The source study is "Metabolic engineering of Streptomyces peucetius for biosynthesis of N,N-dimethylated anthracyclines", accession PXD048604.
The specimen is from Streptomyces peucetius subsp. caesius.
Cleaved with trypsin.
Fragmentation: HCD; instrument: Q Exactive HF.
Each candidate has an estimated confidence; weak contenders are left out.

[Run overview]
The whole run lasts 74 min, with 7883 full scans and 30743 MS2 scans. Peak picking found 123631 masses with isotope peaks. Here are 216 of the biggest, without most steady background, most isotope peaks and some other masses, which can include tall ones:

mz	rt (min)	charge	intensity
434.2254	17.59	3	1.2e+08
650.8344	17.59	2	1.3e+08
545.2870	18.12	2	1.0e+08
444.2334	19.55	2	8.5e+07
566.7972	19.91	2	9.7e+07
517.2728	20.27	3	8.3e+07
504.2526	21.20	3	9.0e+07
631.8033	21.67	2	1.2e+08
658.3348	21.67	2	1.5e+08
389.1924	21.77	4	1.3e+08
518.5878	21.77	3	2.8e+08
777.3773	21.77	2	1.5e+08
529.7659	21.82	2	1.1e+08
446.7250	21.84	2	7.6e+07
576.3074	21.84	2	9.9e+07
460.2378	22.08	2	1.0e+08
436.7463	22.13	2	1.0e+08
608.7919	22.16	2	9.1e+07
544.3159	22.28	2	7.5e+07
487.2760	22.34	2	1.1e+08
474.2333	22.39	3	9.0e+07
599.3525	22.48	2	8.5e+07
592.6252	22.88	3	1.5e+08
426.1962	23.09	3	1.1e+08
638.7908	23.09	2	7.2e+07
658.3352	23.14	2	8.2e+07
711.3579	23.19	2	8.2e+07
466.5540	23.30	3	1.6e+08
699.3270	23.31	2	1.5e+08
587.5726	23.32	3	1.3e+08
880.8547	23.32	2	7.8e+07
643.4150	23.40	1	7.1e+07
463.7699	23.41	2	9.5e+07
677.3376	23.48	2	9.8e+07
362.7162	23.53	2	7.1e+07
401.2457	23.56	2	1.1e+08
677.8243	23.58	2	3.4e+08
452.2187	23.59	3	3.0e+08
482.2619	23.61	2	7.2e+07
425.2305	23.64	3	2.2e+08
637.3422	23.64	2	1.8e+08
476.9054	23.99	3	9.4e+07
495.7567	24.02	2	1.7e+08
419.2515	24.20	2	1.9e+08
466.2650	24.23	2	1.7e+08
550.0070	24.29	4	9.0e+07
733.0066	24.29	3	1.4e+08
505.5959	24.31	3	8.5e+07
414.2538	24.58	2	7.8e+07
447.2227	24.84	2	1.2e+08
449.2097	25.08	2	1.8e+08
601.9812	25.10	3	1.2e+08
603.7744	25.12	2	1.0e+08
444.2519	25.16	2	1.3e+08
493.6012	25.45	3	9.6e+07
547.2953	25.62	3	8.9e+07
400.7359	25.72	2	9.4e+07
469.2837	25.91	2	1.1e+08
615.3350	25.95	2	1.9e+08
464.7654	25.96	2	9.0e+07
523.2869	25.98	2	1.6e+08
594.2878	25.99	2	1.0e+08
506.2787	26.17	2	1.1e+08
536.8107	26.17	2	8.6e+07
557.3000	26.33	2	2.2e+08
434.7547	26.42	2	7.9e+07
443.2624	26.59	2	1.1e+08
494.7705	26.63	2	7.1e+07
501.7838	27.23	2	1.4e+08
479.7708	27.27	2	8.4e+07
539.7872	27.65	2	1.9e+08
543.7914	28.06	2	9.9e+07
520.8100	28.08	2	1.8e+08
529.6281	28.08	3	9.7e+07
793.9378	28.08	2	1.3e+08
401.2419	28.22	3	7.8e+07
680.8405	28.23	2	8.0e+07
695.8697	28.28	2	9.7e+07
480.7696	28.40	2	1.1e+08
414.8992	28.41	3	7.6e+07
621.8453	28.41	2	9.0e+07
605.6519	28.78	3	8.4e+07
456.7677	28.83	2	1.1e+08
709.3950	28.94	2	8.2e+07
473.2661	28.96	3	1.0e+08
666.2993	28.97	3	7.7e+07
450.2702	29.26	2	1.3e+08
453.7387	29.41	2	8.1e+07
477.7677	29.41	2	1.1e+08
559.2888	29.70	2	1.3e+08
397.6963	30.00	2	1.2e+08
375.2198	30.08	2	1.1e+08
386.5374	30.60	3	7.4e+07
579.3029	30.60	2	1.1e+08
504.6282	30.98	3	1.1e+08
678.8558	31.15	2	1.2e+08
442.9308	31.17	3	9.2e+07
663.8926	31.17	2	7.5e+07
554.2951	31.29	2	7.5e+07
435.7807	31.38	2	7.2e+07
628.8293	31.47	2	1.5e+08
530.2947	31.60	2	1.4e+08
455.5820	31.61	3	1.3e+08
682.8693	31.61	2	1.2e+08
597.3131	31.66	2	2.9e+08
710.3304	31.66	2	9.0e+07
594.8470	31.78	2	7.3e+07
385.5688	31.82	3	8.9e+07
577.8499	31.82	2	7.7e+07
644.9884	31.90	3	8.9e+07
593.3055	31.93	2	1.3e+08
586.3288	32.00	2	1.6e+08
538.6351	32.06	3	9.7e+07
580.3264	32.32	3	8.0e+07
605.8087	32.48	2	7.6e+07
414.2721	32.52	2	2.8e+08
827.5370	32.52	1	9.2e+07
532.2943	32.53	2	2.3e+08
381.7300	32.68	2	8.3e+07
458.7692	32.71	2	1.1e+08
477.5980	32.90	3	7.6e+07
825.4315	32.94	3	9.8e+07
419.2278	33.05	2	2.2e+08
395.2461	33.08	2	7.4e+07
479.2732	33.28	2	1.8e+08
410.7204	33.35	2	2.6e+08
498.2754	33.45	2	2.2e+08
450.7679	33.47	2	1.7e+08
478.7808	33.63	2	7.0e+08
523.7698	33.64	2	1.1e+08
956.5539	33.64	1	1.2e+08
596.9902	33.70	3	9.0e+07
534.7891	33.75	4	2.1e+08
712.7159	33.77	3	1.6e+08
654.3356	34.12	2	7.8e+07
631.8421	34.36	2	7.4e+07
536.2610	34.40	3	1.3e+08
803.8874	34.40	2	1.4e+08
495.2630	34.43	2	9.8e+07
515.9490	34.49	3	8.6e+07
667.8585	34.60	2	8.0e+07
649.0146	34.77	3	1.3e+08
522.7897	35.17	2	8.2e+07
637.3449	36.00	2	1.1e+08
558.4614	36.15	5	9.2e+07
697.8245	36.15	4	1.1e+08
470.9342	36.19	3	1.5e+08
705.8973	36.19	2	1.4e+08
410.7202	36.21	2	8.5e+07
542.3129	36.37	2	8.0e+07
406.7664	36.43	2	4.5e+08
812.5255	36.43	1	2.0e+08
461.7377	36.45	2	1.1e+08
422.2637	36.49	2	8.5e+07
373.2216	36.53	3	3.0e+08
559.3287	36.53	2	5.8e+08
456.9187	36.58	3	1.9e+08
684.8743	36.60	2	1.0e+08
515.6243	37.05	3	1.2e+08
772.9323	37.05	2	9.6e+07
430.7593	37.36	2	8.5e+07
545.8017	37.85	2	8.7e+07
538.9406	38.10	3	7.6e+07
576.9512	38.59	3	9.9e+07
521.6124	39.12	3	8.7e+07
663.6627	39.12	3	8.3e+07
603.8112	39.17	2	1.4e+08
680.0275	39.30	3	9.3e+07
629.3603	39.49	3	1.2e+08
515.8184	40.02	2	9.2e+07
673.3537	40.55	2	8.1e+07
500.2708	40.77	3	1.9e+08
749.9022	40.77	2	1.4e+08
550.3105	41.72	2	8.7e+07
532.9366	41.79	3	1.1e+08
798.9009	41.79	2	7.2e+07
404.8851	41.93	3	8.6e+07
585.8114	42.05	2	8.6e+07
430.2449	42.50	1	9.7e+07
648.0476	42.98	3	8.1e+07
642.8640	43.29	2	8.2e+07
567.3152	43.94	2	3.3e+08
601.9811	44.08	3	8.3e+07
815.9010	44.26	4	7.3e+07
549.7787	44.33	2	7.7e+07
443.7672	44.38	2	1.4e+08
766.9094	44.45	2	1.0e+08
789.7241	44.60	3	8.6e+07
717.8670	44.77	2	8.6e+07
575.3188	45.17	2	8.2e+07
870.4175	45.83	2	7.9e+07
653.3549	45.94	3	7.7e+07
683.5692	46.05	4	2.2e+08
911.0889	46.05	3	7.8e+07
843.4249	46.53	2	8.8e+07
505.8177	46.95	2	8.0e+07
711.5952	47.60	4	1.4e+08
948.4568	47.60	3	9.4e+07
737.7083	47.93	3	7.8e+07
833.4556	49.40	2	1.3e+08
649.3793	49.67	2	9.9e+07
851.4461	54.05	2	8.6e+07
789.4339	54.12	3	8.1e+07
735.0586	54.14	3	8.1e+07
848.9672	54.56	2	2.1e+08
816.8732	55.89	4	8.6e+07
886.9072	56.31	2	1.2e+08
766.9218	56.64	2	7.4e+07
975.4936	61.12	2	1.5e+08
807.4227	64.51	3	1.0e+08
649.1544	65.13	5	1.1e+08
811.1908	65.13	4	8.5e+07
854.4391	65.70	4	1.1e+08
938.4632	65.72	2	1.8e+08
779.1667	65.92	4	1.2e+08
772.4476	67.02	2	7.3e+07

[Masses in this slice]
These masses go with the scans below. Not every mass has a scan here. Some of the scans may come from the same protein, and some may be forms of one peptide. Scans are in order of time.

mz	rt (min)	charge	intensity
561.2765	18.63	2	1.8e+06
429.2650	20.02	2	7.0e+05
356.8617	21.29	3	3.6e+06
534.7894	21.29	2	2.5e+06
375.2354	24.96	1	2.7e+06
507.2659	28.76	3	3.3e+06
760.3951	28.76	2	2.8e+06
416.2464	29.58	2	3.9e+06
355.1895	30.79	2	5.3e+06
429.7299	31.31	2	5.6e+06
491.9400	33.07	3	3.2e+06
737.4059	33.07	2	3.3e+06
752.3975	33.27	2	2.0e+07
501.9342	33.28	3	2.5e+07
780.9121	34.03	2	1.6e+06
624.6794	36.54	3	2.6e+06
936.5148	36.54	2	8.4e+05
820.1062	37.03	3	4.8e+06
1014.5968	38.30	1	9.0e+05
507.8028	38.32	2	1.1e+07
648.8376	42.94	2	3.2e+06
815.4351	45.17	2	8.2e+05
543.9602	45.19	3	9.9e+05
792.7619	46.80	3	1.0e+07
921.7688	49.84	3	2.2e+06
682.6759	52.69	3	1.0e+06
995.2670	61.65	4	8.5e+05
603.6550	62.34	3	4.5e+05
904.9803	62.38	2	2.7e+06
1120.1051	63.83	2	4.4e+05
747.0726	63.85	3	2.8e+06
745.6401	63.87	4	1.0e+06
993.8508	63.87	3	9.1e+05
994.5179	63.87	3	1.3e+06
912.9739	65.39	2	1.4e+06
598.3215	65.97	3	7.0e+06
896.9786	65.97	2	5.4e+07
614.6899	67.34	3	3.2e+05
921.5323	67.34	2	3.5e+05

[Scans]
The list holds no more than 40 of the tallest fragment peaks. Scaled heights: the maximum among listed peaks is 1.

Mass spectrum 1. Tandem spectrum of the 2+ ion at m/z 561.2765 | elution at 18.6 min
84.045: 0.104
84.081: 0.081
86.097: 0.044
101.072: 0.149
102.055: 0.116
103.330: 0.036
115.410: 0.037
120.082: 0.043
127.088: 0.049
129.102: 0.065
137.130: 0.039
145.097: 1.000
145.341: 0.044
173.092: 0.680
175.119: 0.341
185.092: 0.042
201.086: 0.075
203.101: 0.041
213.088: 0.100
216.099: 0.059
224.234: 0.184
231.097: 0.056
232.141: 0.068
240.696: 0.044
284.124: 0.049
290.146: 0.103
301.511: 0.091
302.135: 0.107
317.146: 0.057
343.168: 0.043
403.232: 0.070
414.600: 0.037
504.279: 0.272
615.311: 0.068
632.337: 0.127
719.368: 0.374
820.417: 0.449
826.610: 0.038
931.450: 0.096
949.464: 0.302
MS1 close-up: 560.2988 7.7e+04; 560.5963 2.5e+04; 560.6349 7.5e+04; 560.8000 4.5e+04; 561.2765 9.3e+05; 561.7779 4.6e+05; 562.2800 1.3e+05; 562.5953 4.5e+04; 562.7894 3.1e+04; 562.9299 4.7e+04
Annotation: 145.097 -> a2; 173.092 -> b2; 820.417 -> y7; 719.368 -> y6; 175.119 -> y1; 949.464 -> y8; 504.279 -> y4; 101.072 -> imm. Q; 632.337 -> y5; 102.055 -> imm. E; 302.135 -> b3; 84.045 -> imm. E-H2O; 290.146 -> y2; 213.088 -> int ET-H2O; 931.450 -> y8-H2O; 201.086 -> int AE; 403.232 -> y3; 615.311 -> y5-NH3; 216.099 -> int SQ; 317.146 -> int TSQ; 231.097 -> int ET; 284.124 -> b3-H2O; 86.097 -> imm. L/I; 203.101 -> int ET-CO
Suggested sequence: TAETSQTLDR
Assignment confidence: 99%
From: Helix-turn-helix domain-containing protein (OGH68_13330, A0ABY6I9C6)

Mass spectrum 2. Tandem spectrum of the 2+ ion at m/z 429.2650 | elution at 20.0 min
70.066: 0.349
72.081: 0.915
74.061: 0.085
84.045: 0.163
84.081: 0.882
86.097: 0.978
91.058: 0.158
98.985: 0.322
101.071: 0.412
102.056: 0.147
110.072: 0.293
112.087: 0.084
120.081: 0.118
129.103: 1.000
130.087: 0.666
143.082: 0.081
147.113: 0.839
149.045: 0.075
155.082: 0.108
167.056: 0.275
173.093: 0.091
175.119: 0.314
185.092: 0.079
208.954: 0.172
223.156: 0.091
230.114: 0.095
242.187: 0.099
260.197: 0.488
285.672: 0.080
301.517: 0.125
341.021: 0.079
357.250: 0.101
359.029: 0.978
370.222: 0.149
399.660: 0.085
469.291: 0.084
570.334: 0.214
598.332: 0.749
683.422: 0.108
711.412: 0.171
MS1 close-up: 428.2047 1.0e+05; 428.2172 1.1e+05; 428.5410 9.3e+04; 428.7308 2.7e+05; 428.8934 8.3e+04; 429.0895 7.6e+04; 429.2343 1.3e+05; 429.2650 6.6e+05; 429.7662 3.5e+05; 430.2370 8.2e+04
Annotation: 129.103 -> y1-H2O; 86.097 -> imm. L/I; 72.081 -> imm. V; 84.081 -> imm. K-NH3; 147.113 -> y1; 598.332 -> b5; 130.087 -> y1-NH3; 260.197 -> y2; 570.334 -> a5; 711.412 -> b6; 84.045 -> imm. E-H2O; 370.222 -> b3; 102.056 -> imm. E; 683.422 -> a6; 242.187 -> y2-H2O; 112.087 -> imm. R-NH3; 469.291 -> b4
Suggested sequence: VNRVELK
Assignment confidence: 85%
Alternative assignments: VNRVEIK [5%]
The I/L forms fit the peaks equally well.
From: SPFH/Band 7/PHB domain protein (OGH68_07795, A0ABY6I319)

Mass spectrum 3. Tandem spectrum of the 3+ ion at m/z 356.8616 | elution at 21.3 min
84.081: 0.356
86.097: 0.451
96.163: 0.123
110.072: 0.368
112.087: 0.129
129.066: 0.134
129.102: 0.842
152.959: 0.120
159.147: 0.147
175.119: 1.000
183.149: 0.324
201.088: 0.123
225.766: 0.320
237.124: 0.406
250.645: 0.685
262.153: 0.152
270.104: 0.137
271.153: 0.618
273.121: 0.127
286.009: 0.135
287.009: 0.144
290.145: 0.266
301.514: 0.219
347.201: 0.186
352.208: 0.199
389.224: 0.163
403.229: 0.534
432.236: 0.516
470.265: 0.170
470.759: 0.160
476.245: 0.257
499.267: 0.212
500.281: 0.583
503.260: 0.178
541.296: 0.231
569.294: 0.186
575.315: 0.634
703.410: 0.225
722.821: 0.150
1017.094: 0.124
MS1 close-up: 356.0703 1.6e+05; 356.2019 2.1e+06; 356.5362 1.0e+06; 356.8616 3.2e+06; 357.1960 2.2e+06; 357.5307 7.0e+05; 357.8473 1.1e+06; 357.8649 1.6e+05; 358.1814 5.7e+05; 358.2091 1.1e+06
Annotation: 175.119 -> y1; 250.645 -> y4(2+); 500.281 -> y4; 403.229 -> y3; 432.236 -> b4; 86.097 -> imm. L/I; 110.072 -> imm. H; 290.145 -> y2; 541.296 -> a5; 499.267 -> y8(2+); 569.294 -> b5; 470.759 -> y7(2+); 129.066 -> b2; 112.087 -> imm. R-NH3; 273.121 -> y2-NH3
Suggested sequence: AGFRHPLDR
Assignment confidence: 99%
From: Helix-turn-helix domain-containing protein (OGH68_13330, A0ABY6I9C6)
Further peaks fit a co-eluting peptide: VTYKVEATR, charge 3, m/z 356.20; its peaks: 347.201 -> y3; 476.245 -> y4; 575.315 -> y5; 703.410 -> y6

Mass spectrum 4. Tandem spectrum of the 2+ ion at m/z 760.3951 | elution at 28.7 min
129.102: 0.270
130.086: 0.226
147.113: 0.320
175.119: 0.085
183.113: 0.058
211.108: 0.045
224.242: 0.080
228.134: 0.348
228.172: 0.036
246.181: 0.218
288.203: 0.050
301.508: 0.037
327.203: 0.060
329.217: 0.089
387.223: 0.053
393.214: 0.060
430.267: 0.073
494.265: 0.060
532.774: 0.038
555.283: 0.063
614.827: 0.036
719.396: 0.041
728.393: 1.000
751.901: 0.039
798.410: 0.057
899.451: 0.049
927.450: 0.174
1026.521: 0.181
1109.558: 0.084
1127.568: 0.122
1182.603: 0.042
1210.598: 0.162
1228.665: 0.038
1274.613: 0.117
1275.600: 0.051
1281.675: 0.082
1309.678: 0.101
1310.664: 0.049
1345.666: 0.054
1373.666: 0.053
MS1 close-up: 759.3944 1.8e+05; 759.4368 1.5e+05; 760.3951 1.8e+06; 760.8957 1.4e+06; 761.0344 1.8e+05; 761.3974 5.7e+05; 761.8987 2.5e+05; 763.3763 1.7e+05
Annotation: 728.393 -> parent-CH4SO(2+); 228.134 -> b2; 147.113 -> y1; 129.102 -> y1-H2O; 130.086 -> y1-NH3; 246.181 -> y2; 1026.521 -> b9; 927.450 -> b8; 1210.598 -> b11-CH4SO; 1127.568 -> b10; 1274.613 -> b11; 1309.678 -> b12-CH4SO; 329.217 -> y3-CH4SO; 1109.558 -> b10-H2O; 430.267 -> y4-CH4SO; 555.283 -> b10-H2O(2+); 327.203 -> b3; 393.214 -> y3; 494.265 -> y4; 798.410 -> b7; 1373.666 -> b12; 211.108 -> b2-NH3; 532.774 -> y9(2+); 228.172 -> y2-H2O
Suggested sequence: LNVEARDEVTM[Oxidation]VK
Assignment confidence: 99%

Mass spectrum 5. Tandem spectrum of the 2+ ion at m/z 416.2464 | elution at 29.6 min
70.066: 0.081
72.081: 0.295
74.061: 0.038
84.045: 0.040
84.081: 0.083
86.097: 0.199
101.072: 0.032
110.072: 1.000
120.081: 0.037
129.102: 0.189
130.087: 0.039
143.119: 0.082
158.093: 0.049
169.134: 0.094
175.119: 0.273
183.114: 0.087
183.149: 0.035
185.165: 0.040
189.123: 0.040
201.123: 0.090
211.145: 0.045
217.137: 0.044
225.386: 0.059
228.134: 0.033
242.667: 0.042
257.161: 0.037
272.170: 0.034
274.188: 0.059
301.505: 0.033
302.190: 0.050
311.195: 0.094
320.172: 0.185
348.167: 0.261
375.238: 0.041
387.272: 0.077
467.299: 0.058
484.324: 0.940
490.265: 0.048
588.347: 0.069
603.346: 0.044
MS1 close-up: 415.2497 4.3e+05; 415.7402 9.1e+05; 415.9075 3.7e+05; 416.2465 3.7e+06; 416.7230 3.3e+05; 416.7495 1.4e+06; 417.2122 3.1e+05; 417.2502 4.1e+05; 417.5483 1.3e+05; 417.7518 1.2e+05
Annotation: 110.072 -> imm. H; 484.324 -> y4; 72.081 -> imm. V; 175.119 -> y1; 348.167 -> b3; 86.097 -> imm. L/I; 320.172 -> a3; 311.195 -> y5(2+); 183.114 -> a2; 70.066 -> imm. P; 387.272 -> y3; 274.188 -> y2; 467.299 -> y4-NH3; 158.093 -> y1-NH3; 211.145 -> int PL; 242.667 -> y4(2+); 84.045 -> a1; 257.161 -> y2-NH3; 183.149 -> int PL-CO; 101.072 -> imm. Q
Suggested sequence: [Gln->pyro-Glu]-QVHPLVR
Assignment confidence: 99%
From: Helix-turn-helix domain-containing protein (OGH68_13330, A0ABY6I9C6)

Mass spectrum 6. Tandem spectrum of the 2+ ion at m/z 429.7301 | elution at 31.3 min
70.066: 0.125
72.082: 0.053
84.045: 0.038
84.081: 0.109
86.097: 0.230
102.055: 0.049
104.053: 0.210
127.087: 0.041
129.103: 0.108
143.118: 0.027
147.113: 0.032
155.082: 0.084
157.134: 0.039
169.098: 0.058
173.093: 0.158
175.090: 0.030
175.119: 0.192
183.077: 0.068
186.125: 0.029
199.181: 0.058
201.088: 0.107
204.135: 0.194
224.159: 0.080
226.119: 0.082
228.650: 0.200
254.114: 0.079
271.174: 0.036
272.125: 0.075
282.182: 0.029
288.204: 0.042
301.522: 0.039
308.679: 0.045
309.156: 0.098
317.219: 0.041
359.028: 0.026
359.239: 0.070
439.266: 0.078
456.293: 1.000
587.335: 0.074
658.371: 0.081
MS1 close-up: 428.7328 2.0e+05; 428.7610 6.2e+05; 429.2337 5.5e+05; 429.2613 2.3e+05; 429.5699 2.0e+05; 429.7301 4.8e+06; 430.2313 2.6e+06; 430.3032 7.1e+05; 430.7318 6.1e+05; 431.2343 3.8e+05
Annotation: 456.293 -> y4; 86.097 -> imm. L/I; 104.053 -> imm. M; 228.650 -> y4(2+); 175.119 -> y1; 173.093 -> a2; 70.066 -> imm. P; 201.088 -> b2; 658.371 -> y6; 254.114 -> b3-H2O; 439.266 -> y4-NH3; 272.125 -> b3; 587.335 -> y5; 359.239 -> y3; 183.077 -> b2-H2O; 169.098 -> int PA; 102.055 -> a1; 288.204 -> y2; 84.045 -> imm. E-H2O; 271.174 -> y2-NH3; 282.182 -> int PAL
Suggested sequence: EAAMPALR
Assignment confidence: 99%
From: Helix-turn-helix domain-containing protein (OGH68_13330, A0ABY6I9C6)

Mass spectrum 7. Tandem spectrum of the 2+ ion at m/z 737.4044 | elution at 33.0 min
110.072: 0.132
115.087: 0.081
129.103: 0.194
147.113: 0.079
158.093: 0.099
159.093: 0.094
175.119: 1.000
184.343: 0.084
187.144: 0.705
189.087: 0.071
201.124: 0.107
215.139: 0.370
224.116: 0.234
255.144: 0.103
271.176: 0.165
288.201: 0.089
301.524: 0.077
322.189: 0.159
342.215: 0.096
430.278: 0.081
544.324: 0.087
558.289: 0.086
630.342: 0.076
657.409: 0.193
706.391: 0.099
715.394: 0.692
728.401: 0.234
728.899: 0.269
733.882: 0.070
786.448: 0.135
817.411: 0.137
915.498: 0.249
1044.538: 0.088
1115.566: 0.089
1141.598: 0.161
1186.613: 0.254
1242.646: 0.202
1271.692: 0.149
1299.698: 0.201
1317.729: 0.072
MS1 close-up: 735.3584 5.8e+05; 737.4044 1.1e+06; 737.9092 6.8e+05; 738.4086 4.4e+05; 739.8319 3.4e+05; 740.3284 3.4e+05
Annotation: 175.119 -> y1; 187.144 -> a2; 215.139 -> b2; 728.899 -> parent-NH3(2+); 1186.613 -> b11; 915.498 -> y8; 728.401 -> parent-H2O(2+); 1242.646 -> y11-NH3; 1299.698 -> b12; 657.409 -> y6; 271.176 -> y2-NH3; 1141.598 -> y10-NH3; 817.411 -> b7; 786.448 -> y7; 158.093 -> y1-NH3; 342.215 -> y3-NH3; 1115.566 -> b10; 288.201 -> y2; 1044.538 -> b9; 544.324 -> y5; 558.289 -> b10(2+); 430.278 -> y4; 630.342 -> y11(2+); 189.087 -> int TS
Suggested sequence: TLTSREEINAALR
Assignment confidence: 99%
From: SPFH/Band 7/PHB domain protein (OGH68_07795, A0ABY6I319)

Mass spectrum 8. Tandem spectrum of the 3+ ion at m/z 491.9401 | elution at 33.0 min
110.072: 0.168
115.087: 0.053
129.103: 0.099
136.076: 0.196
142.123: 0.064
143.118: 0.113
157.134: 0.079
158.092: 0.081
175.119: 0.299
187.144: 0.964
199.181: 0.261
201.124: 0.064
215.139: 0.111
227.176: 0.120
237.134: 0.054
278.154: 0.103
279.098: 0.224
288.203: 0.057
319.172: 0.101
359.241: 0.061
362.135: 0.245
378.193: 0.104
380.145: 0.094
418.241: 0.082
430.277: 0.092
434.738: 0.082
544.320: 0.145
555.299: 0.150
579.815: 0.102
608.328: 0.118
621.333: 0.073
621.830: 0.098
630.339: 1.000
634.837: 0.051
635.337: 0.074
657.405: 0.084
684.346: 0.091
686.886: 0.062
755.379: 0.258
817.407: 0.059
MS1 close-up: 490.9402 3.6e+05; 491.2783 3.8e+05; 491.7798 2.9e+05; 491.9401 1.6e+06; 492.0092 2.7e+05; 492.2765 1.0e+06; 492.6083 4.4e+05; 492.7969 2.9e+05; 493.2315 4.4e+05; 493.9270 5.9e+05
Same neutral mass as scan 7, in a different charge state and at about the same time. The peaks in common include scan 7's b2, b7, y1, y2, y4, y5, y6 and y11(2+).
Annotation: 630.339 -> y11(2+); 187.144 -> a2; 175.119 -> y1; 544.320 -> y5; 215.139 -> b2; 579.815 -> y10(2+); 621.830 -> y11-NH3(2+); 430.277 -> y4; 657.405 -> y6; 158.092 -> y1-NH3; 621.333 -> y11-H2O(2+); 686.886 -> y12(2+); 359.241 -> y3; 817.407 -> b7; 288.203 -> y2
Suggested sequence: TLTSREEINAALR
Assignment confidence: 99%
From: SPFH/Band 7/PHB domain protein (OGH68_07795, A0ABY6I319)

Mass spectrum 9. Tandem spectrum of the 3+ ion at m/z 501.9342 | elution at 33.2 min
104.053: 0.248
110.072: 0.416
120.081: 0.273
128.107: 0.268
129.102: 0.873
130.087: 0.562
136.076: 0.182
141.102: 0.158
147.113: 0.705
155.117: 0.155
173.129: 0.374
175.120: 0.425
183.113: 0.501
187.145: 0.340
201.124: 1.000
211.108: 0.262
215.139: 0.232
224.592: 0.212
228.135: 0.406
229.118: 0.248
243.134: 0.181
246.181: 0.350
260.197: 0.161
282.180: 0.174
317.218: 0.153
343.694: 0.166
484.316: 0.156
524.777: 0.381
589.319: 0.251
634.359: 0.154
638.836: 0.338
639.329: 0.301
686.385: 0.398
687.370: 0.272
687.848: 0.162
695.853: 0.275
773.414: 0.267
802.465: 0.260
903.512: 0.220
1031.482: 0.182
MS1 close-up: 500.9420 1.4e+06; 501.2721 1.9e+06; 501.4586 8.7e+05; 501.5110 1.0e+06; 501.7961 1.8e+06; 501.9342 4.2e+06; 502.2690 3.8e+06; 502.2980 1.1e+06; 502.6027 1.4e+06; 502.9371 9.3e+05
Compared with scan 4, this peptide measures about 15.99 Da lighter. Recurring here: scan 4's b2, y1 and y2. Shifted by that mass, divided by the ion's charge: scan 4's y9(2+) to 524.777.
Annotation: 129.102 -> y1-H2O; 147.113 -> y1; 130.087 -> y1-NH3; 228.135 -> b2; 524.777 -> y9(2+); 246.181 -> y2; 638.836 -> y11(2+); 695.853 -> y12(2+); 211.108 -> b2-NH3; 104.053 -> imm. M
Suggested sequence: LNVEARDEVTMVK
Assignment confidence: 90%

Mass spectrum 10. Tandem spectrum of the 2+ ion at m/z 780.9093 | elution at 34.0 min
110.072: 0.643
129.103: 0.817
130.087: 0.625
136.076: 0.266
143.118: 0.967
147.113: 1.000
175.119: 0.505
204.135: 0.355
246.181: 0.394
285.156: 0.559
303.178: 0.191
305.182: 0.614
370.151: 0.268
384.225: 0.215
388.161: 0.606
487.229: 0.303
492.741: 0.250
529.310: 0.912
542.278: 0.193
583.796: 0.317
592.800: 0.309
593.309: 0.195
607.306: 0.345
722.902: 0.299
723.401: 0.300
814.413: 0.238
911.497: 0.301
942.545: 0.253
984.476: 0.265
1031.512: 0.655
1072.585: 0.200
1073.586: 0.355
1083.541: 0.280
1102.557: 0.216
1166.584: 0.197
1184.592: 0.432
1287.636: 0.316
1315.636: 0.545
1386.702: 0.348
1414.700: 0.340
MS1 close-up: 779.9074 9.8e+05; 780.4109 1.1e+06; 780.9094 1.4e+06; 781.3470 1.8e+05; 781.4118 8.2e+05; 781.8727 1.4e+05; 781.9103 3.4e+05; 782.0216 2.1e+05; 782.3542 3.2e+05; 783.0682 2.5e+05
Compared with scan 9, the neutral mass is about 57.02 Da heavier. Shared peaks include that scan's y1 and y2. Moved by the same mass: scan 9's b2 to 285.156.
Annotation: 147.113 -> y1; 143.118 -> a1; 129.103 -> y1-H2O; 1031.512 -> y9-NH3; 130.087 -> y1-NH3; 285.156 -> b2; 1315.636 -> b11; 1184.592 -> b10; 246.181 -> y2; 1386.702 -> a12; 1414.700 -> b12; 583.796 -> b10-H2O(2+); 1287.636 -> a11; 592.800 -> b10(2+); 1083.541 -> b9; 984.476 -> b8; 492.741 -> b8(2+); 384.225 -> b3; 1166.584 -> b10-H2O; 542.278 -> b9(2+)
Suggested sequence: [Carbamidomethyl]-LNVEARDEVTMVK
Assignment confidence: 55%

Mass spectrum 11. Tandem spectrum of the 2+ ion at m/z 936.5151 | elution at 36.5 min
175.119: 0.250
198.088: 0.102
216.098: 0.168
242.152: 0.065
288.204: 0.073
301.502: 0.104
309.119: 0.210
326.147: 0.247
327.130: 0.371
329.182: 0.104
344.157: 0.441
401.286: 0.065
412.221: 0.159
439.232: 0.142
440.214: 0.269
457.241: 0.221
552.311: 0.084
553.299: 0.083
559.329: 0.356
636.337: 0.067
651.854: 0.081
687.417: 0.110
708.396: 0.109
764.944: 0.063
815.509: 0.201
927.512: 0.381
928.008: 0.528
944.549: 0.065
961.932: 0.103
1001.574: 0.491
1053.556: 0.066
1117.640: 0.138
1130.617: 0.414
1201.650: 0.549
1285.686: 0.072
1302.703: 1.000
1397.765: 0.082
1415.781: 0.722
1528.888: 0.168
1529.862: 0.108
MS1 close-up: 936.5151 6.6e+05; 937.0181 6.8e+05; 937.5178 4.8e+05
Annotation: 1302.703 -> y12; 1415.781 -> y13; 1201.650 -> y11; 928.008 -> parent-NH3(2+); 1001.574 -> y9; 344.157 -> b3; 1130.617 -> y10; 927.512 -> parent-H2O(2+); 327.130 -> b3-NH3; 440.214 -> b4-NH3; 175.119 -> y1; 326.147 -> b3-H2O; 457.241 -> b4; 815.509 -> y7; 1528.888 -> y14; 216.098 -> b2; 439.232 -> b4-H2O; 687.417 -> y6; 708.396 -> y13(2+); 329.182 -> int SQI; 198.088 -> b2-H2O; 552.311 -> b5-H2O; 553.299 -> b5-NH3; 1397.765 -> y13-H2O; 651.854 -> y12(2+); 288.204 -> y2; 1285.686 -> y12-NH3; 944.549 -> y8; 242.152 -> int QI; 401.286 -> y3; 764.944 -> y14(2+)
Suggested sequence: QSQILTAEGEKQSAILR
Assignment confidence: 99%
From: SPFH/Band 7/PHB domain protein (OGH68_07795, A0ABY6I319)

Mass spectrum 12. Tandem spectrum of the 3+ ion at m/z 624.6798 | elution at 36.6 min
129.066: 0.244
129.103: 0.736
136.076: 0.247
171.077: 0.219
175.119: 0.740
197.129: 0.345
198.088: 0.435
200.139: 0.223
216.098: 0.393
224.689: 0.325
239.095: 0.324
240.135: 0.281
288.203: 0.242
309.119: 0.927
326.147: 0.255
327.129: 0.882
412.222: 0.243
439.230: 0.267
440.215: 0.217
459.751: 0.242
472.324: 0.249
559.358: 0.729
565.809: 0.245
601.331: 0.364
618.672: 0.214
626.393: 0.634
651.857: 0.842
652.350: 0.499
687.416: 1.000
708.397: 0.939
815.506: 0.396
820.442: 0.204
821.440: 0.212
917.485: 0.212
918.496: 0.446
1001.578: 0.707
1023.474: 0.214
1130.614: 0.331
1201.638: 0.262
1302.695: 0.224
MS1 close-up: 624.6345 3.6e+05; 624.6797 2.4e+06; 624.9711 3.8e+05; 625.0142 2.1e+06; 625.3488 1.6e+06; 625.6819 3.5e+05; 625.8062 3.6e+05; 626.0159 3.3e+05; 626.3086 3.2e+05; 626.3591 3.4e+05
Same neutral mass as scan 11, at another charge and at about the same time. Shared peaks include that scan's y6, y7, y9, y10, y11, y12, y12(2+) and y13(2+).
Annotation: 687.416 -> y6; 708.397 -> y13(2+); 327.129 -> b3-NH3; 651.857 -> y12(2+); 175.119 -> y1; 559.358 -> y5; 1001.578 -> y9; 198.088 -> b2-H2O; 815.506 -> y7; 216.098 -> b2; 601.331 -> y11(2+); 1130.614 -> y10; 439.230 -> b4-H2O; 1201.638 -> y11; 326.147 -> b3-H2O; 472.324 -> y4; 565.809 -> y10(2+); 288.203 -> y2; 1302.695 -> y12; 440.215 -> b4-NH3; 618.672 -> parent-H2O(3+); 820.442 -> y15-NH3(2+)
Suggested sequence: QSQILTAEGEKQSAILR
Assignment confidence: 99%
From: SPFH/Band 7/PHB domain protein (OGH68_07795, A0ABY6I319)

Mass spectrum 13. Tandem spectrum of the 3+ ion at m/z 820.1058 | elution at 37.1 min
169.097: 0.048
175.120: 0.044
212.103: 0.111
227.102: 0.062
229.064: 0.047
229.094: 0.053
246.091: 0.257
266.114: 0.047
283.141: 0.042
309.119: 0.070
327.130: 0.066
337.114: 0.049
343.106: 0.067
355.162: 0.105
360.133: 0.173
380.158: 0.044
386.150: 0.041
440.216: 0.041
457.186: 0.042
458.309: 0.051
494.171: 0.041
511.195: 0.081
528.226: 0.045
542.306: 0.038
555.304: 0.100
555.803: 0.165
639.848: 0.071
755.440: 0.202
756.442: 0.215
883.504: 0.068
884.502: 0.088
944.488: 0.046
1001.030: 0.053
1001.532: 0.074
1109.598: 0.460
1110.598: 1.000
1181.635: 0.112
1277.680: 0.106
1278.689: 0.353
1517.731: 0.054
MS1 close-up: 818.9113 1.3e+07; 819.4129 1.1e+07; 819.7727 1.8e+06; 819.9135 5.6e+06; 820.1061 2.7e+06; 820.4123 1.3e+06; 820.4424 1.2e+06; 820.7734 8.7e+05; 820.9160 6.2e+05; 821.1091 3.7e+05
Annotation: 1001.532 -> y19(2+) M+1; 327.130 -> b3-NH3; 1001.030 -> y19(2+); 944.488 -> y18(2+); 440.216 -> b4-NH3
Suggested sequence: QSQILTAEGEKQSAILRAEGEAK selected as M+1
Assignment confidence: 60%
From: SPFH/Band 7/PHB domain protein (OGH68_07795, A0ABY6I319), if the peptide is right

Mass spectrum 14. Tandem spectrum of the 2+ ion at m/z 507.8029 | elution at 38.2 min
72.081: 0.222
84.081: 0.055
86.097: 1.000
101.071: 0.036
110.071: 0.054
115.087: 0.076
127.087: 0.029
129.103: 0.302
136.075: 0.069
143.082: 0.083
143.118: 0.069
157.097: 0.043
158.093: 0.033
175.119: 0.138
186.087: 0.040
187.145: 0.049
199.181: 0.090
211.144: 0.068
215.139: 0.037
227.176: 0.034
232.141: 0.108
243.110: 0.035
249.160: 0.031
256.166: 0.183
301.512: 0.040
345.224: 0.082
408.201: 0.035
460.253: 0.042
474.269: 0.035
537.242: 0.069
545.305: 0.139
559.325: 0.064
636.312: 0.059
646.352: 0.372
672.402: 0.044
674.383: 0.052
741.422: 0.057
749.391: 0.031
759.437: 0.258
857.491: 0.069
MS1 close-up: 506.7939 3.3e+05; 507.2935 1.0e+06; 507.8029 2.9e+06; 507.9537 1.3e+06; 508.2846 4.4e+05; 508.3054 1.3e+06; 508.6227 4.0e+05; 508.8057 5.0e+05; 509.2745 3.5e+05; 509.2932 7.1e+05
Annotation: 86.097 -> imm. L/I; 646.352 -> y6; 759.437 -> y7; 256.166 -> b3; 545.305 -> y5; 175.119 -> y1; 199.181 -> int IL-CO; 143.082 -> b2; 345.224 -> y3; 115.087 -> a2; 741.422 -> y7-H2O; 187.145 -> int LT-CO; 215.139 -> int LT; 474.269 -> y4; 227.176 -> int IL; 158.093 -> y1-NH3
Suggested sequence: AAILTAEGIR
Assignment confidence: 99%
From: SPFH/Band 7/PHB domain protein (OGH68_07795, A0ABY6I319)

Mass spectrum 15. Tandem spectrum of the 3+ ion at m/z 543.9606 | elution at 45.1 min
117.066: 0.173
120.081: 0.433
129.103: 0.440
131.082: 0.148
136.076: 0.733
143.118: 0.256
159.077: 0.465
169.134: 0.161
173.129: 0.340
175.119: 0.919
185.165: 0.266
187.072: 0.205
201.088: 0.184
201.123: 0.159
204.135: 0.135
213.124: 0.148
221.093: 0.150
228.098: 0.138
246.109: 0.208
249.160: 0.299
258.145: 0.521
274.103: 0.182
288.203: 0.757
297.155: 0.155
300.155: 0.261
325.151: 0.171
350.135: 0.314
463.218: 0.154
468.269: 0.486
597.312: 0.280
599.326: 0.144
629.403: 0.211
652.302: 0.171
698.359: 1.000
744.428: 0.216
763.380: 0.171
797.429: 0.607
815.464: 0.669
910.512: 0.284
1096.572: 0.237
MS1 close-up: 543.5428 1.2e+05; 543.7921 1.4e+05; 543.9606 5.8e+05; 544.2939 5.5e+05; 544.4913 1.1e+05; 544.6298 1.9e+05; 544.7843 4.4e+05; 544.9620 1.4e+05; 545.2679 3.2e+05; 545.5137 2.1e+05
Annotation: 698.359 -> y6; 175.119 -> y1; 136.076 -> imm. Y; 797.429 -> y7; 258.145 -> b3; 468.269 -> y4; 159.077 -> b2; 173.129 -> int VT-CO; 350.135 -> int YGE; 910.512 -> y8; 597.312 -> y5; 300.155 -> int GEL; 1096.572 -> y10; 187.072 -> int GE; 201.123 -> int VT; 463.218 -> int LYGE; 221.093 -> int YG; 131.082 -> a2
Suggested sequence: TGVLYGELVTEGVHR
Assignment confidence: 99%

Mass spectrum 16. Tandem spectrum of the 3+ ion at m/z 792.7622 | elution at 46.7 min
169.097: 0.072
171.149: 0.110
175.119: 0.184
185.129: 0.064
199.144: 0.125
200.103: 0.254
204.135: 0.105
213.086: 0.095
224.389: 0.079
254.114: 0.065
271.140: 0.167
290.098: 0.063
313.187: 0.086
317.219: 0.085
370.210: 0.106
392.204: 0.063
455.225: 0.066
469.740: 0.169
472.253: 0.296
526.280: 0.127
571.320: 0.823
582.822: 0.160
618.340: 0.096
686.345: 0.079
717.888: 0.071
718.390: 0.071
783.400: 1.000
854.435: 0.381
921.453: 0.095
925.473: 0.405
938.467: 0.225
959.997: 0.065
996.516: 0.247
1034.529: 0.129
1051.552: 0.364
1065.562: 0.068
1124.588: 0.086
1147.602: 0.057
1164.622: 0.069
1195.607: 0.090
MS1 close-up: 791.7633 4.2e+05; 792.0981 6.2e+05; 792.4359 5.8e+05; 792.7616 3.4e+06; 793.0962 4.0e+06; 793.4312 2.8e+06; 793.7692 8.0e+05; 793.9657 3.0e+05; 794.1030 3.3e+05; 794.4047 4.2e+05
Annotation: none made
Suggested sequence: no reliable match

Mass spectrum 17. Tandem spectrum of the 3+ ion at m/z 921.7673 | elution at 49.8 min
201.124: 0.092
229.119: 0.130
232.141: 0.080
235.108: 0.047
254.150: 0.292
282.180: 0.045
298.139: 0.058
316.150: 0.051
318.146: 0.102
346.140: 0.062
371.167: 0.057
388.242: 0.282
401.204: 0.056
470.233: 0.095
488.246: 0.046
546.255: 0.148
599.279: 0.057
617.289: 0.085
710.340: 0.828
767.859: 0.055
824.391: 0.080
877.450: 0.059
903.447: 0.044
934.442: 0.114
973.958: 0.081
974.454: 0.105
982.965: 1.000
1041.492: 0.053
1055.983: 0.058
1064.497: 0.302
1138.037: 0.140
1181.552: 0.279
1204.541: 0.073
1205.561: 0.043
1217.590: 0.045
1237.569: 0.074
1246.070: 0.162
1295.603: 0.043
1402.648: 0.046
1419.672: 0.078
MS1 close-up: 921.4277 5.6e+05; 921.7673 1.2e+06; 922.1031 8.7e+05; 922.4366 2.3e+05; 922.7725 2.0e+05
Annotation: 982.965 -> y19(2+); 710.340 -> y14(2+); 1064.497 -> y20(2+); 254.150 -> b3-H2O; 388.242 -> y3; 1181.552 -> y22(2+); 1246.070 -> y23(2+); 546.255 -> int PGYLD; 1138.037 -> y21(2+); 229.119 -> int VE; 934.442 -> y18(2+); 974.454 -> y19-NH3(2+); 318.146 -> int YPG; 201.124 -> int TV; 617.289 -> b6-H2O; 973.958 -> y19-H2O(2+); 824.391 -> y16(2+); 232.141 -> y2; 1419.672 -> y14; 298.139 -> int VES-H2O; 1055.983 -> y20-NH3(2+); 401.204 -> b4; 767.859 -> y15(2+); 316.150 -> int VES; 235.108 -> int SF; 1402.648 -> y14-NH3; 903.447 -> y9-NH3; 1295.603 -> y24(2+)
Suggested sequence: ATVESFYPGYLDGQGEQAGAFADRGR selected as M+1
Assignment confidence: 90%

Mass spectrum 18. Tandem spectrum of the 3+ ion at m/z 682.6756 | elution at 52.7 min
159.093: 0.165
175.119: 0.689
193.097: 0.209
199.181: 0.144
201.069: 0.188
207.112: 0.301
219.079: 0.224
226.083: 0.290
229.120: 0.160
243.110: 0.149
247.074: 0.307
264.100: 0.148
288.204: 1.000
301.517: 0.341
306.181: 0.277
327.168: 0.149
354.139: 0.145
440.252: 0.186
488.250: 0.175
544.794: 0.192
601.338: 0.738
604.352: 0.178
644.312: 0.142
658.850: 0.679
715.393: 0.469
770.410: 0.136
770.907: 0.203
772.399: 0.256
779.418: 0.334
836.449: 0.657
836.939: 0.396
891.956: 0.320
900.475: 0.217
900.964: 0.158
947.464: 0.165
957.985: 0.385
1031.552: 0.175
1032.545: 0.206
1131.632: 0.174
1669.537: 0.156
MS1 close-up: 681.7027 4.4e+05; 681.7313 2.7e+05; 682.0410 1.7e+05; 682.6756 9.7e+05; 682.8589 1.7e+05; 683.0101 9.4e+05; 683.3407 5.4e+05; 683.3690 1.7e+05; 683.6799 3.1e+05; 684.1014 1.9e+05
Annotation: 288.204 -> y2; 601.338 -> y9(2+); 175.119 -> y1; 658.850 -> y10(2+); 836.449 -> y13(2+); 715.393 -> y11(2+); 957.985 -> y15(2+); 779.418 -> y12(2+); 891.956 -> y14-NH3(2+); 247.074 -> b2; 772.399 -> y6-NH3; 219.079 -> a2; 900.475 -> y14(2+); 770.907 -> y12-NH3(2+); 544.794 -> y8(2+); 488.250 -> y7(2+); 159.093 -> imm. W; 229.120 -> int LD; 243.110 -> int QN; 770.410 -> y12-H2O(2+)
Suggested sequence: MDQNQLDILWSEREIR
Assignment confidence: 99%

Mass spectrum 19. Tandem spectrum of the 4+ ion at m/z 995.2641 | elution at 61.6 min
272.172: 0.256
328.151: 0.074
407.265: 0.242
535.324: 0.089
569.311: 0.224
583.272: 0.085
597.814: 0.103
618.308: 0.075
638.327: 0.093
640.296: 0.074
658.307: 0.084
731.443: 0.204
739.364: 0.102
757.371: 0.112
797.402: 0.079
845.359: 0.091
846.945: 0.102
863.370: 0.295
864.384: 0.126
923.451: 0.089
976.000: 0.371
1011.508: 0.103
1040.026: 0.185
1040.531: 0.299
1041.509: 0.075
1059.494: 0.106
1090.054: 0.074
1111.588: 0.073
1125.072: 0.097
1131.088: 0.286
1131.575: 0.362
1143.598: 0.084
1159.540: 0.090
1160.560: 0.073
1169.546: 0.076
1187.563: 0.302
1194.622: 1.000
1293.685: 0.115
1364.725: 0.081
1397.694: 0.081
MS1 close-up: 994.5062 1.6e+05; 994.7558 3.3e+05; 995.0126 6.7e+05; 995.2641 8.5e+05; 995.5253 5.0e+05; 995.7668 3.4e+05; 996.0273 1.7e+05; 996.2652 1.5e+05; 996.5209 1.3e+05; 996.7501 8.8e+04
Annotation: 1131.088 -> y19(2+); 739.364 -> b8; 638.327 -> b7; 1159.540 -> b12; 923.451 -> b10-H2O
Suggested sequence: AGTHSIATTTAM[Oxidation]LEAELPQLEDQQQALHQQLEQVTK selected as M+3
Assignment confidence: 25%
Alternative assignments: AGTHSIATTTAM[Oxidation]LEAELPQLEDQQQALHQ[Deamidated]QLEQVTK selected as M+2 [10%]; AGTHSIATTTAM[Oxidation]LEAELPQLEDQQQALHQQ[Deamidated]LEQVTK selected as M+2 [10%]; AGTHSIATTTAM[Oxidation]LEAELPQLEDQQQALHQQLEQ[Deamidated]VTK selected as M+2 [5%]
The extra dalton could be deamidation or an isotope peak.

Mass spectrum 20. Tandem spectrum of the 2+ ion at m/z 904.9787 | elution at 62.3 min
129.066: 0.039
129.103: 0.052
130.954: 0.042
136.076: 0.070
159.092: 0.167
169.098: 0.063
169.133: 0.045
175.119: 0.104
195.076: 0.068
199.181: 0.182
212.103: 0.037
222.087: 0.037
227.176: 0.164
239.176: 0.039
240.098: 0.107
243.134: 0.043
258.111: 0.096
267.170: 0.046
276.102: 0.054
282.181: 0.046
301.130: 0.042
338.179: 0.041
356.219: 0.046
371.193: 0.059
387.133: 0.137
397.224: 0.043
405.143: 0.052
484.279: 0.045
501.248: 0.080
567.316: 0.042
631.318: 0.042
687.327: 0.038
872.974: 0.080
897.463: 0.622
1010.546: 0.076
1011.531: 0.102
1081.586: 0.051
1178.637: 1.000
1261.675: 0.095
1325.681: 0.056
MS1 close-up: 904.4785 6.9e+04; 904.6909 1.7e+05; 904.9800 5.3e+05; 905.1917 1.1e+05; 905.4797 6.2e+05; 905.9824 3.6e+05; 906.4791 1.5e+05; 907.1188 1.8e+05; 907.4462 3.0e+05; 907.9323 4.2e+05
Annotation: 1178.637 -> y9; 897.463 -> y6; 199.181 -> a2; 159.092 -> imm. W; 227.176 -> b2; 387.133 -> int EQM[Oxidation]-H2O; 240.098 -> int EQ-H2O; 175.119 -> y1; 258.111 -> int EQ; 1261.675 -> y10-CH4SO; 501.248 -> y3; 872.974 -> parent-CH4SO(2+); 1010.546 -> y7; 136.076 -> imm. Y; 169.098 -> int PA; 371.193 -> int LEQ; 1325.681 -> y10; 276.102 -> int QM[Oxidation]; 405.143 -> int EQM[Oxidation]; 1081.586 -> y8; 356.219 -> b3; 282.181 -> int PAI; 484.279 -> b4; 243.134 -> int LE; 397.224 -> int PLW; 567.316 -> b5-CH4SO; 631.318 -> b5; 338.179 -> y2; 687.327 -> y4
Suggested sequence: LLEQM[Oxidation]PAIPLWYYR
Assignment confidence: 99%

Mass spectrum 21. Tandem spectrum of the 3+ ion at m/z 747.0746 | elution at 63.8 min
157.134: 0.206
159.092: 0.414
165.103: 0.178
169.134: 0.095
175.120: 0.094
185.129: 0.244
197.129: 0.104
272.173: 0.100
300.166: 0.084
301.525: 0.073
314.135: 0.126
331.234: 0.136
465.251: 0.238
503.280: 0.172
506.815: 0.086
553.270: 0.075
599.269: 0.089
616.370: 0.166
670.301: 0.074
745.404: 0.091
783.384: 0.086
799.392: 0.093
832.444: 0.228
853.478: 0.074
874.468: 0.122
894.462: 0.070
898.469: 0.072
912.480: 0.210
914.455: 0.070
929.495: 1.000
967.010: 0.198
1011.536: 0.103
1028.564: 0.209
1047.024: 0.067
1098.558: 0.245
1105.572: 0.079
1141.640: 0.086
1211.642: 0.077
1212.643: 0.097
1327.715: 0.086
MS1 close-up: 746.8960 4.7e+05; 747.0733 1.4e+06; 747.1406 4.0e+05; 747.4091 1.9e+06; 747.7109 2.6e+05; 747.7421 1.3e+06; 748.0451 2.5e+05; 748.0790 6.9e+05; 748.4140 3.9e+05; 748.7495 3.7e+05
Annotation: 929.495 -> y9; 159.092 -> imm. W; 1098.558 -> b10; 185.129 -> b2; 465.251 -> y9(2+); 832.444 -> y8; 912.480 -> b9; 1028.564 -> y10; 157.134 -> a2; 503.280 -> y5; 616.370 -> y6; 331.234 -> y3; 314.135 -> int PSE; 197.129 -> int VP; 1011.536 -> y10-NH3; 1212.643 -> b11 M+1; 169.134 -> int VP-CO; 799.392 -> b8; 745.404 -> y7; 599.269 -> int PSEIGD; 1141.640 -> y11; 1327.715 -> y12; 1211.642 -> b11; 894.462 -> b9-H2O
Suggested sequence: IAEGDANKLWIVPSEIGDALK
Assignment confidence: 99%
From: SPFH/Band 7/PHB domain protein (OGH68_07795, A0ABY6I319)

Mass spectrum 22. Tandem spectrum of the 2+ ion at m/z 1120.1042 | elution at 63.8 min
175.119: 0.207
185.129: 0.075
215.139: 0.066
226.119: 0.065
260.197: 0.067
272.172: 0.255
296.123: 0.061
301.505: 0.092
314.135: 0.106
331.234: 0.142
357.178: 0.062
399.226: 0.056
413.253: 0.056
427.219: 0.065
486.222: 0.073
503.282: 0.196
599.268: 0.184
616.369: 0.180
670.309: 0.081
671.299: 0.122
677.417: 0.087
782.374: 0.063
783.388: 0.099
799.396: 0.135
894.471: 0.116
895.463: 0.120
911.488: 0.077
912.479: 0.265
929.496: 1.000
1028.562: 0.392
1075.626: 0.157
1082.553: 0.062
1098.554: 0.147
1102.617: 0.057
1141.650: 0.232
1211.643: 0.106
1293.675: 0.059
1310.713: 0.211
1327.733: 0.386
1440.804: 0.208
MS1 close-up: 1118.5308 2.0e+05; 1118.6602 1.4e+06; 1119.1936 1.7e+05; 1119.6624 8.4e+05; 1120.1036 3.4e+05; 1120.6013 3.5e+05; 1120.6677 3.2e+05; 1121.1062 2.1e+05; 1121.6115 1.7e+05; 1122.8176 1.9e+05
Same neutral mass as scan 21, at another charge and at about the same time. Recurring here: scan 21's b11, y3, y5, y6, y9, y10, y11 and y12.
Annotation: 929.496 -> y9; 1028.562 -> y10; 1327.733 -> y12; 912.479 -> b9; 1141.650 -> y11; 1310.713 -> b12; 1440.804 -> y13; 503.282 -> y5; 599.268 -> int PSEIGD; 616.369 -> y6; 1098.554 -> b10; 331.234 -> y3; 799.396 -> b8; 671.299 -> b7; 895.463 -> b9-NH3; 894.471 -> b9-H2O; 314.135 -> int PSE; 1211.643 -> b11; 911.488 -> y9-H2O; 185.129 -> b2; 486.222 -> b5; 260.197 -> y2; 427.219 -> int PSEI; 782.374 -> b8-NH3; 357.178 -> int IGDA; 296.123 -> int PSE-H2O; 1293.675 -> b12-NH3; 413.253 -> int LWI
Suggested sequence: IAEGDANKLWIVPSEIGDALK
Assignment confidence: 99%
From: SPFH/Band 7/PHB domain protein (OGH68_07795, A0ABY6I319)

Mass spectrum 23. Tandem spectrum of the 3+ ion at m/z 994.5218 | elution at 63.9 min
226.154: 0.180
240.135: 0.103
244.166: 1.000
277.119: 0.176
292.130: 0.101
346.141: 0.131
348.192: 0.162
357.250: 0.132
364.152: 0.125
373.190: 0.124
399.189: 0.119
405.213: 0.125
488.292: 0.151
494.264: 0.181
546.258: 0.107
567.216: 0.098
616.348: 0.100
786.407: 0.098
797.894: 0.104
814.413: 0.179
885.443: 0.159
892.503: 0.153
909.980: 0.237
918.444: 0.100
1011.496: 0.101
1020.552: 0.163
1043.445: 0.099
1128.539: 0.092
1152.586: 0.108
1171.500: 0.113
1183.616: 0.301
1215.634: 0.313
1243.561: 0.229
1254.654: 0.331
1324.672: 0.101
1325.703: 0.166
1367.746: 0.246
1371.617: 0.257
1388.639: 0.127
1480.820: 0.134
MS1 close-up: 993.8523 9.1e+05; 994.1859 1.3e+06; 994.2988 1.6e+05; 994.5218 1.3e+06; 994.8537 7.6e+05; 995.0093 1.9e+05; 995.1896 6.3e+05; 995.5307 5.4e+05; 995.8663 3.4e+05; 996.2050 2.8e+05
Annotation: 244.166 -> y2; 1254.654 -> y10; 1183.616 -> y9; 1371.617 -> b13; 1367.746 -> y11; 1243.561 -> b12; 226.154 -> y2-H2O; 814.413 -> b7; 277.119 -> int FE; 1020.552 -> y8; 348.192 -> b3; 885.443 -> b8; 892.503 -> y7; 488.292 -> y4; 1480.820 -> y12; 357.250 -> y3; 346.141 -> int FES-H2O; 405.213 -> int QYL; 364.152 -> int FES; 373.190 -> int LQM; 546.258 -> b5-H2O; 797.894 -> b15-H2O(2+); 292.130 -> int YQ; 616.348 -> y5; 1128.539 -> b11
Suggested sequence: TVFESIHAGDADQKLLAYQYLQMLPK selected as M+2
Assignment confidence: 98%
From: SPFH/Band 7/PHB domain protein (OGH68_07795, A0ABY6I319)

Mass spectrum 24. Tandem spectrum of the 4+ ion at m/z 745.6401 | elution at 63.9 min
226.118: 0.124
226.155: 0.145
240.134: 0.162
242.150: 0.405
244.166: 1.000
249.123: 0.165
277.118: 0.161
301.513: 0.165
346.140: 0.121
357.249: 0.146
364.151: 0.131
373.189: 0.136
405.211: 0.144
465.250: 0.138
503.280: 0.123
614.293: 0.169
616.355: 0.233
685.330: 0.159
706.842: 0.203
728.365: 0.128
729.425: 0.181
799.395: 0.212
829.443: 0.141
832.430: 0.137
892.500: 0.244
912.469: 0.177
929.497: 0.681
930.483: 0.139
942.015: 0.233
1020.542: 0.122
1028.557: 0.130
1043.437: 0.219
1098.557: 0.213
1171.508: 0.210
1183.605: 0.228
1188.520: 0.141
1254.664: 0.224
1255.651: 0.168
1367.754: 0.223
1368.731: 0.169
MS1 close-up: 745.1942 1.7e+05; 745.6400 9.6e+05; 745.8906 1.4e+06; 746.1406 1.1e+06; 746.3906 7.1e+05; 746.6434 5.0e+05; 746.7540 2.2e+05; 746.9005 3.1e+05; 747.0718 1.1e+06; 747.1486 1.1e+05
Annotation: 244.166 -> y2; 892.500 -> y7; 616.355 -> y5; 1183.605 -> y9; 1254.664 -> y10; 1367.754 -> y11; 729.425 -> y6; 357.249 -> y3; 226.155 -> y2-H2O; 405.211 -> int QYL; 373.189 -> int LQM; 364.151 -> int FES; 1020.542 -> y8; 346.140 -> int FES-H2O
Suggested sequence: TVFESIHAGDADQKLLAYQYLQMLPK
Assignment confidence: 90%
From: SPFH/Band 7/PHB domain protein (OGH68_07795, A0ABY6I319)

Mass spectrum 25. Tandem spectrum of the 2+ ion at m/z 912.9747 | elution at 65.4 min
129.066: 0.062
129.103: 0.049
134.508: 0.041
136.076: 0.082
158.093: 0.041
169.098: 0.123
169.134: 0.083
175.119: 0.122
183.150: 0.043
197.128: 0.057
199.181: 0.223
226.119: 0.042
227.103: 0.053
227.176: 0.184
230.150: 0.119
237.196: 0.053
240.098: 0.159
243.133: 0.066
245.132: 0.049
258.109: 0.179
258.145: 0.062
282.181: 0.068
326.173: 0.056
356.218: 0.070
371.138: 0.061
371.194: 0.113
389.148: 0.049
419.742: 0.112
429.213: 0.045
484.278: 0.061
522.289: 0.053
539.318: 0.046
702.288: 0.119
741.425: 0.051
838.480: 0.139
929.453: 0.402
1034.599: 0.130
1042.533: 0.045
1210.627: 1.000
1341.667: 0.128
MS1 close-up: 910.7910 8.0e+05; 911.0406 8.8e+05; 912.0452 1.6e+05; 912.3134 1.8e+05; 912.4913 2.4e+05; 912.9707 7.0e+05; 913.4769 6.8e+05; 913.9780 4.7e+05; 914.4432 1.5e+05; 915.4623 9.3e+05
Relative to scan 20, the neutral mass is about 15.99 Da heavier. The peaks in common include scan 20's b2, b3, b4 and y1. Moved by the same mass: that scan's y10 to 1341.667.
Annotation: 1210.627 -> y9; 929.453 -> y6; 199.181 -> a2; 227.176 -> b2; 258.109 -> int EQ; 240.098 -> int EQ-H2O; 1341.667 -> y10; 169.098 -> int PA; 175.119 -> y1; 702.288 -> y4-NH3; 371.194 -> int LEQ; 136.076 -> imm. Y; 356.218 -> b3; 282.181 -> int PAI; 243.133 -> int LE; 371.138 -> int EQM-H2O; 484.278 -> b4; 389.148 -> int EQM; 429.213 -> int PLW[Dioxidation]; 1042.533 -> y7; 158.093 -> y1-NH3
Suggested sequence: LLEQMPAIPLW[Dioxidation]YYR
Assignment confidence: 85%

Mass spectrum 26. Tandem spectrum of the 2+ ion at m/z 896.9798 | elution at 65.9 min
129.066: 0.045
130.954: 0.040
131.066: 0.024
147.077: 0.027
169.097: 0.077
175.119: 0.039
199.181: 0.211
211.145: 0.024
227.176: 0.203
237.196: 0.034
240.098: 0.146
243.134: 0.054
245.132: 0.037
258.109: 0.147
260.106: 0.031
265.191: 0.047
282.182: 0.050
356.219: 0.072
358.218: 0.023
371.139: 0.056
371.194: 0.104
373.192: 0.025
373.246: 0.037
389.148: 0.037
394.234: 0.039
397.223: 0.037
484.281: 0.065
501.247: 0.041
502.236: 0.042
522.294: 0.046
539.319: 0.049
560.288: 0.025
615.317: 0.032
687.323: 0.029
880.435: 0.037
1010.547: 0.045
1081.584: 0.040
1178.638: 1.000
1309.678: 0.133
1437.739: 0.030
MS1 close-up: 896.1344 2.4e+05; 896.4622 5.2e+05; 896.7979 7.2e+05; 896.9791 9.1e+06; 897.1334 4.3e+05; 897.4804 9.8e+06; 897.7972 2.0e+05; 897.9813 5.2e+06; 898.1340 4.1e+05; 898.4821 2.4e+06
Relative to scan 20, this peptide measures about 16.00 Da lighter. Recurring here: scan 20's b3, b4, y1, y3, y4, y7, y8 and y9. Shifted by that mass: scan 20's b5 to 615.317, y10 to 1309.678.
Annotation: 1178.638 -> y9; 199.181 -> a2; 227.176 -> b2; 258.109 -> int EQ; 240.098 -> int EQ-H2O; 1309.678 -> y10; 371.194 -> int LEQ; 169.097 -> int PA; 356.219 -> b3; 484.281 -> b4; 371.139 -> int EQM-H2O; 243.134 -> int LE; 282.182 -> int PAI; 1010.547 -> y7; 502.236 -> int LEQM; 501.247 -> y3; 1081.584 -> y8; 175.119 -> y1; 397.223 -> int PLW; 389.148 -> int EQM; 880.435 -> y6-NH3; 615.317 -> b5; 260.106 -> int QM; 1437.739 -> y11; 687.323 -> y4; 560.288 -> int PLWY; 211.145 -> int IP
Suggested sequence: LLEQMPAIPLWYYR
Assignment confidence: 99%

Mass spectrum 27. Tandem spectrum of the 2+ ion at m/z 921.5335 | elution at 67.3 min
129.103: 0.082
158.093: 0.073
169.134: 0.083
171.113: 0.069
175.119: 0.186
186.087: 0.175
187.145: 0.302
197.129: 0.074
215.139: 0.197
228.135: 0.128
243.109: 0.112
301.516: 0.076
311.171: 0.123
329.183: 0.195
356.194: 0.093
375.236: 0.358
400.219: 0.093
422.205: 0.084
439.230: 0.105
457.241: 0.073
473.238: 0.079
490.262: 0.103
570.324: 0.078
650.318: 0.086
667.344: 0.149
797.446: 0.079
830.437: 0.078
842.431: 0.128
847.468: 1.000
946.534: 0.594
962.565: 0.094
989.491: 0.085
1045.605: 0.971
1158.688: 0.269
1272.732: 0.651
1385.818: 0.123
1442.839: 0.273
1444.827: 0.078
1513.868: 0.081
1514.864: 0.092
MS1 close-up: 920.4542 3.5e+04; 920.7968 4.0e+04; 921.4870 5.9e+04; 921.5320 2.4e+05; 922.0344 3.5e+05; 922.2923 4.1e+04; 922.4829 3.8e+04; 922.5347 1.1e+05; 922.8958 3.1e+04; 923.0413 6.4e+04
Annotation: 847.468 -> y7; 1045.605 -> y9; 1272.732 -> y11; 946.534 -> y8; 375.236 -> y3; 187.145 -> a2; 1442.839 -> y13; 1158.688 -> y10; 215.139 -> b2; 329.183 -> b3; 175.119 -> y1; 186.087 -> int NA; 667.344 -> b7-NH3; 228.135 -> int LN; 1385.818 -> y12; 311.171 -> b3-H2O; 243.109 -> int NAG; 439.230 -> b5-H2O; 490.262 -> y4; 400.219 -> b4; 356.194 -> int LNAG; 1514.864 -> y14 M+1; 1513.868 -> y14; 797.446 -> b8; 473.238 -> y4-NH3; 830.437 -> y7-NH3; 570.324 -> b6; 197.129 -> b2-H2O; 158.093 -> y1-NH3; 457.241 -> b5; 171.113 -> int GL
Suggested sequence: TLNAGLNIVVPFIDSIR
Assignment confidence: 99%
From: SPFH/Band 7/PHB domain protein (OGH68_07795, A0ABY6I319)

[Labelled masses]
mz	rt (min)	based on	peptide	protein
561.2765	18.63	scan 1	TAETSQTLDR	Helix-turn-helix domain-containing protein (A0ABY6I9C6)
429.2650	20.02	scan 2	VNRVELK	SPFH/Band 7/PHB domain protein (A0ABY6I319)
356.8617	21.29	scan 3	AGFRHPLDR	Helix-turn-helix domain-containing protein (A0ABY6I9C6)
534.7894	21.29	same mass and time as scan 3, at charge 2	AGFRHPLDR	Helix-turn-helix domain-containing protein (A0ABY6I9C6)
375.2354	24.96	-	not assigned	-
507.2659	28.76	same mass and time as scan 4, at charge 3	LNVEARDEVTM[Oxidation]VK	-
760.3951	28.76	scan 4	LNVEARDEVTM[Oxidation]VK	-
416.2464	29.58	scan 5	[Gln->pyro-Glu]-QVHPLVR	Helix-turn-helix domain-containing protein (A0ABY6I9C6)
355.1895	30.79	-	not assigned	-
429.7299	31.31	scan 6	EAAMPALR	Helix-turn-helix domain-containing protein (A0ABY6I9C6)
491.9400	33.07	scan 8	TLTSREEINAALR	SPFH/Band 7/PHB domain protein (A0ABY6I319)
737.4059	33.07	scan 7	TLTSREEINAALR	SPFH/Band 7/PHB domain protein (A0ABY6I319)
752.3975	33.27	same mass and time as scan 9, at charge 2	LNVEARDEVTMVK	-
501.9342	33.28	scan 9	LNVEARDEVTMVK	-
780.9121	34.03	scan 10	[Carbamidomethyl]-LNVEARDEVTMVK (uncertain)	-
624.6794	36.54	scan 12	QSQILTAEGEKQSAILR	SPFH/Band 7/PHB domain protein (A0ABY6I319)
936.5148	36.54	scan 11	QSQILTAEGEKQSAILR	SPFH/Band 7/PHB domain protein (A0ABY6I319)
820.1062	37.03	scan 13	QSQILTAEGEKQSAILRAEGEAK selected as M+1 (uncertain)	SPFH/Band 7/PHB domain protein (A0ABY6I319), if the peptide is right
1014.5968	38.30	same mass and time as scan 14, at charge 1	AAILTAEGIR	SPFH/Band 7/PHB domain protein (A0ABY6I319)
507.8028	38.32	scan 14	AAILTAEGIR	SPFH/Band 7/PHB domain protein (A0ABY6I319)
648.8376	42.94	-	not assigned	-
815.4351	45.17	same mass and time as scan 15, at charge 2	TGVLYGELVTEGVHR	-
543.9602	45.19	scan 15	TGVLYGELVTEGVHR	-
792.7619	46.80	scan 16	not assigned	-
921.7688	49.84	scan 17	ATVESFYPGYLDGQGEQAGAFADRGR selected as M+1	-
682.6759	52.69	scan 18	MDQNQLDILWSEREIR	-
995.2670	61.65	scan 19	AGTHSIATTTAM[Oxidation]LEAELPQLEDQQQALHQQLEQVTK selected as M+3 (only a guess)	-
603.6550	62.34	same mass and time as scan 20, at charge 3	LLEQM[Oxidation]PAIPLWYYR	-
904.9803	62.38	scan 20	LLEQM[Oxidation]PAIPLWYYR	-
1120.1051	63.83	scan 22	IAEGDANKLWIVPSEIGDALK	SPFH/Band 7/PHB domain protein (A0ABY6I319)
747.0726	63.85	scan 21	IAEGDANKLWIVPSEIGDALK	SPFH/Band 7/PHB domain protein (A0ABY6I319)
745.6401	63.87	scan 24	TVFESIHAGDADQKLLAYQYLQMLPK	SPFH/Band 7/PHB domain protein (A0ABY6I319)
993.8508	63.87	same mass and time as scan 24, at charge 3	TVFESIHAGDADQKLLAYQYLQMLPK	SPFH/Band 7/PHB domain protein (A0ABY6I319)
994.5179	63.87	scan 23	TVFESIHAGDADQKLLAYQYLQMLPK selected as M+2	SPFH/Band 7/PHB domain protein (A0ABY6I319)
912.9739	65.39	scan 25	LLEQMPAIPLW[Dioxidation]YYR	-
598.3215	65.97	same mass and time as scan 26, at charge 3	LLEQMPAIPLWYYR	-
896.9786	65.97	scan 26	LLEQMPAIPLWYYR	-
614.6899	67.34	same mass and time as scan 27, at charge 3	TLNAGLNIVVPFIDSIR	SPFH/Band 7/PHB domain protein (A0ABY6I319)
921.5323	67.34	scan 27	TLNAGLNIVVPFIDSIR	SPFH/Band 7/PHB domain protein (A0ABY6I319)

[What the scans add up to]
- Scans 1, 3, 5 and 6: 4 peptides of Helix-turn-helix domain-containing protein (OGH68_13330, A0ABY6I9C6). These scans cover residues 2-11, 75-89 and 128-136 of its 213 residues.
- Scans 2, 7, 8, 11, 12, 14, 21, 22, 23, 24 and 27: 7 peptides of SPFH/Band 7/PHB domain protein (OGH68_07795, A0ABY6I319). These scans cover residues 43-59, 131-143, 157-163, 187-213 and 234-280 of its 322 residues. Scan 13 may belong here too.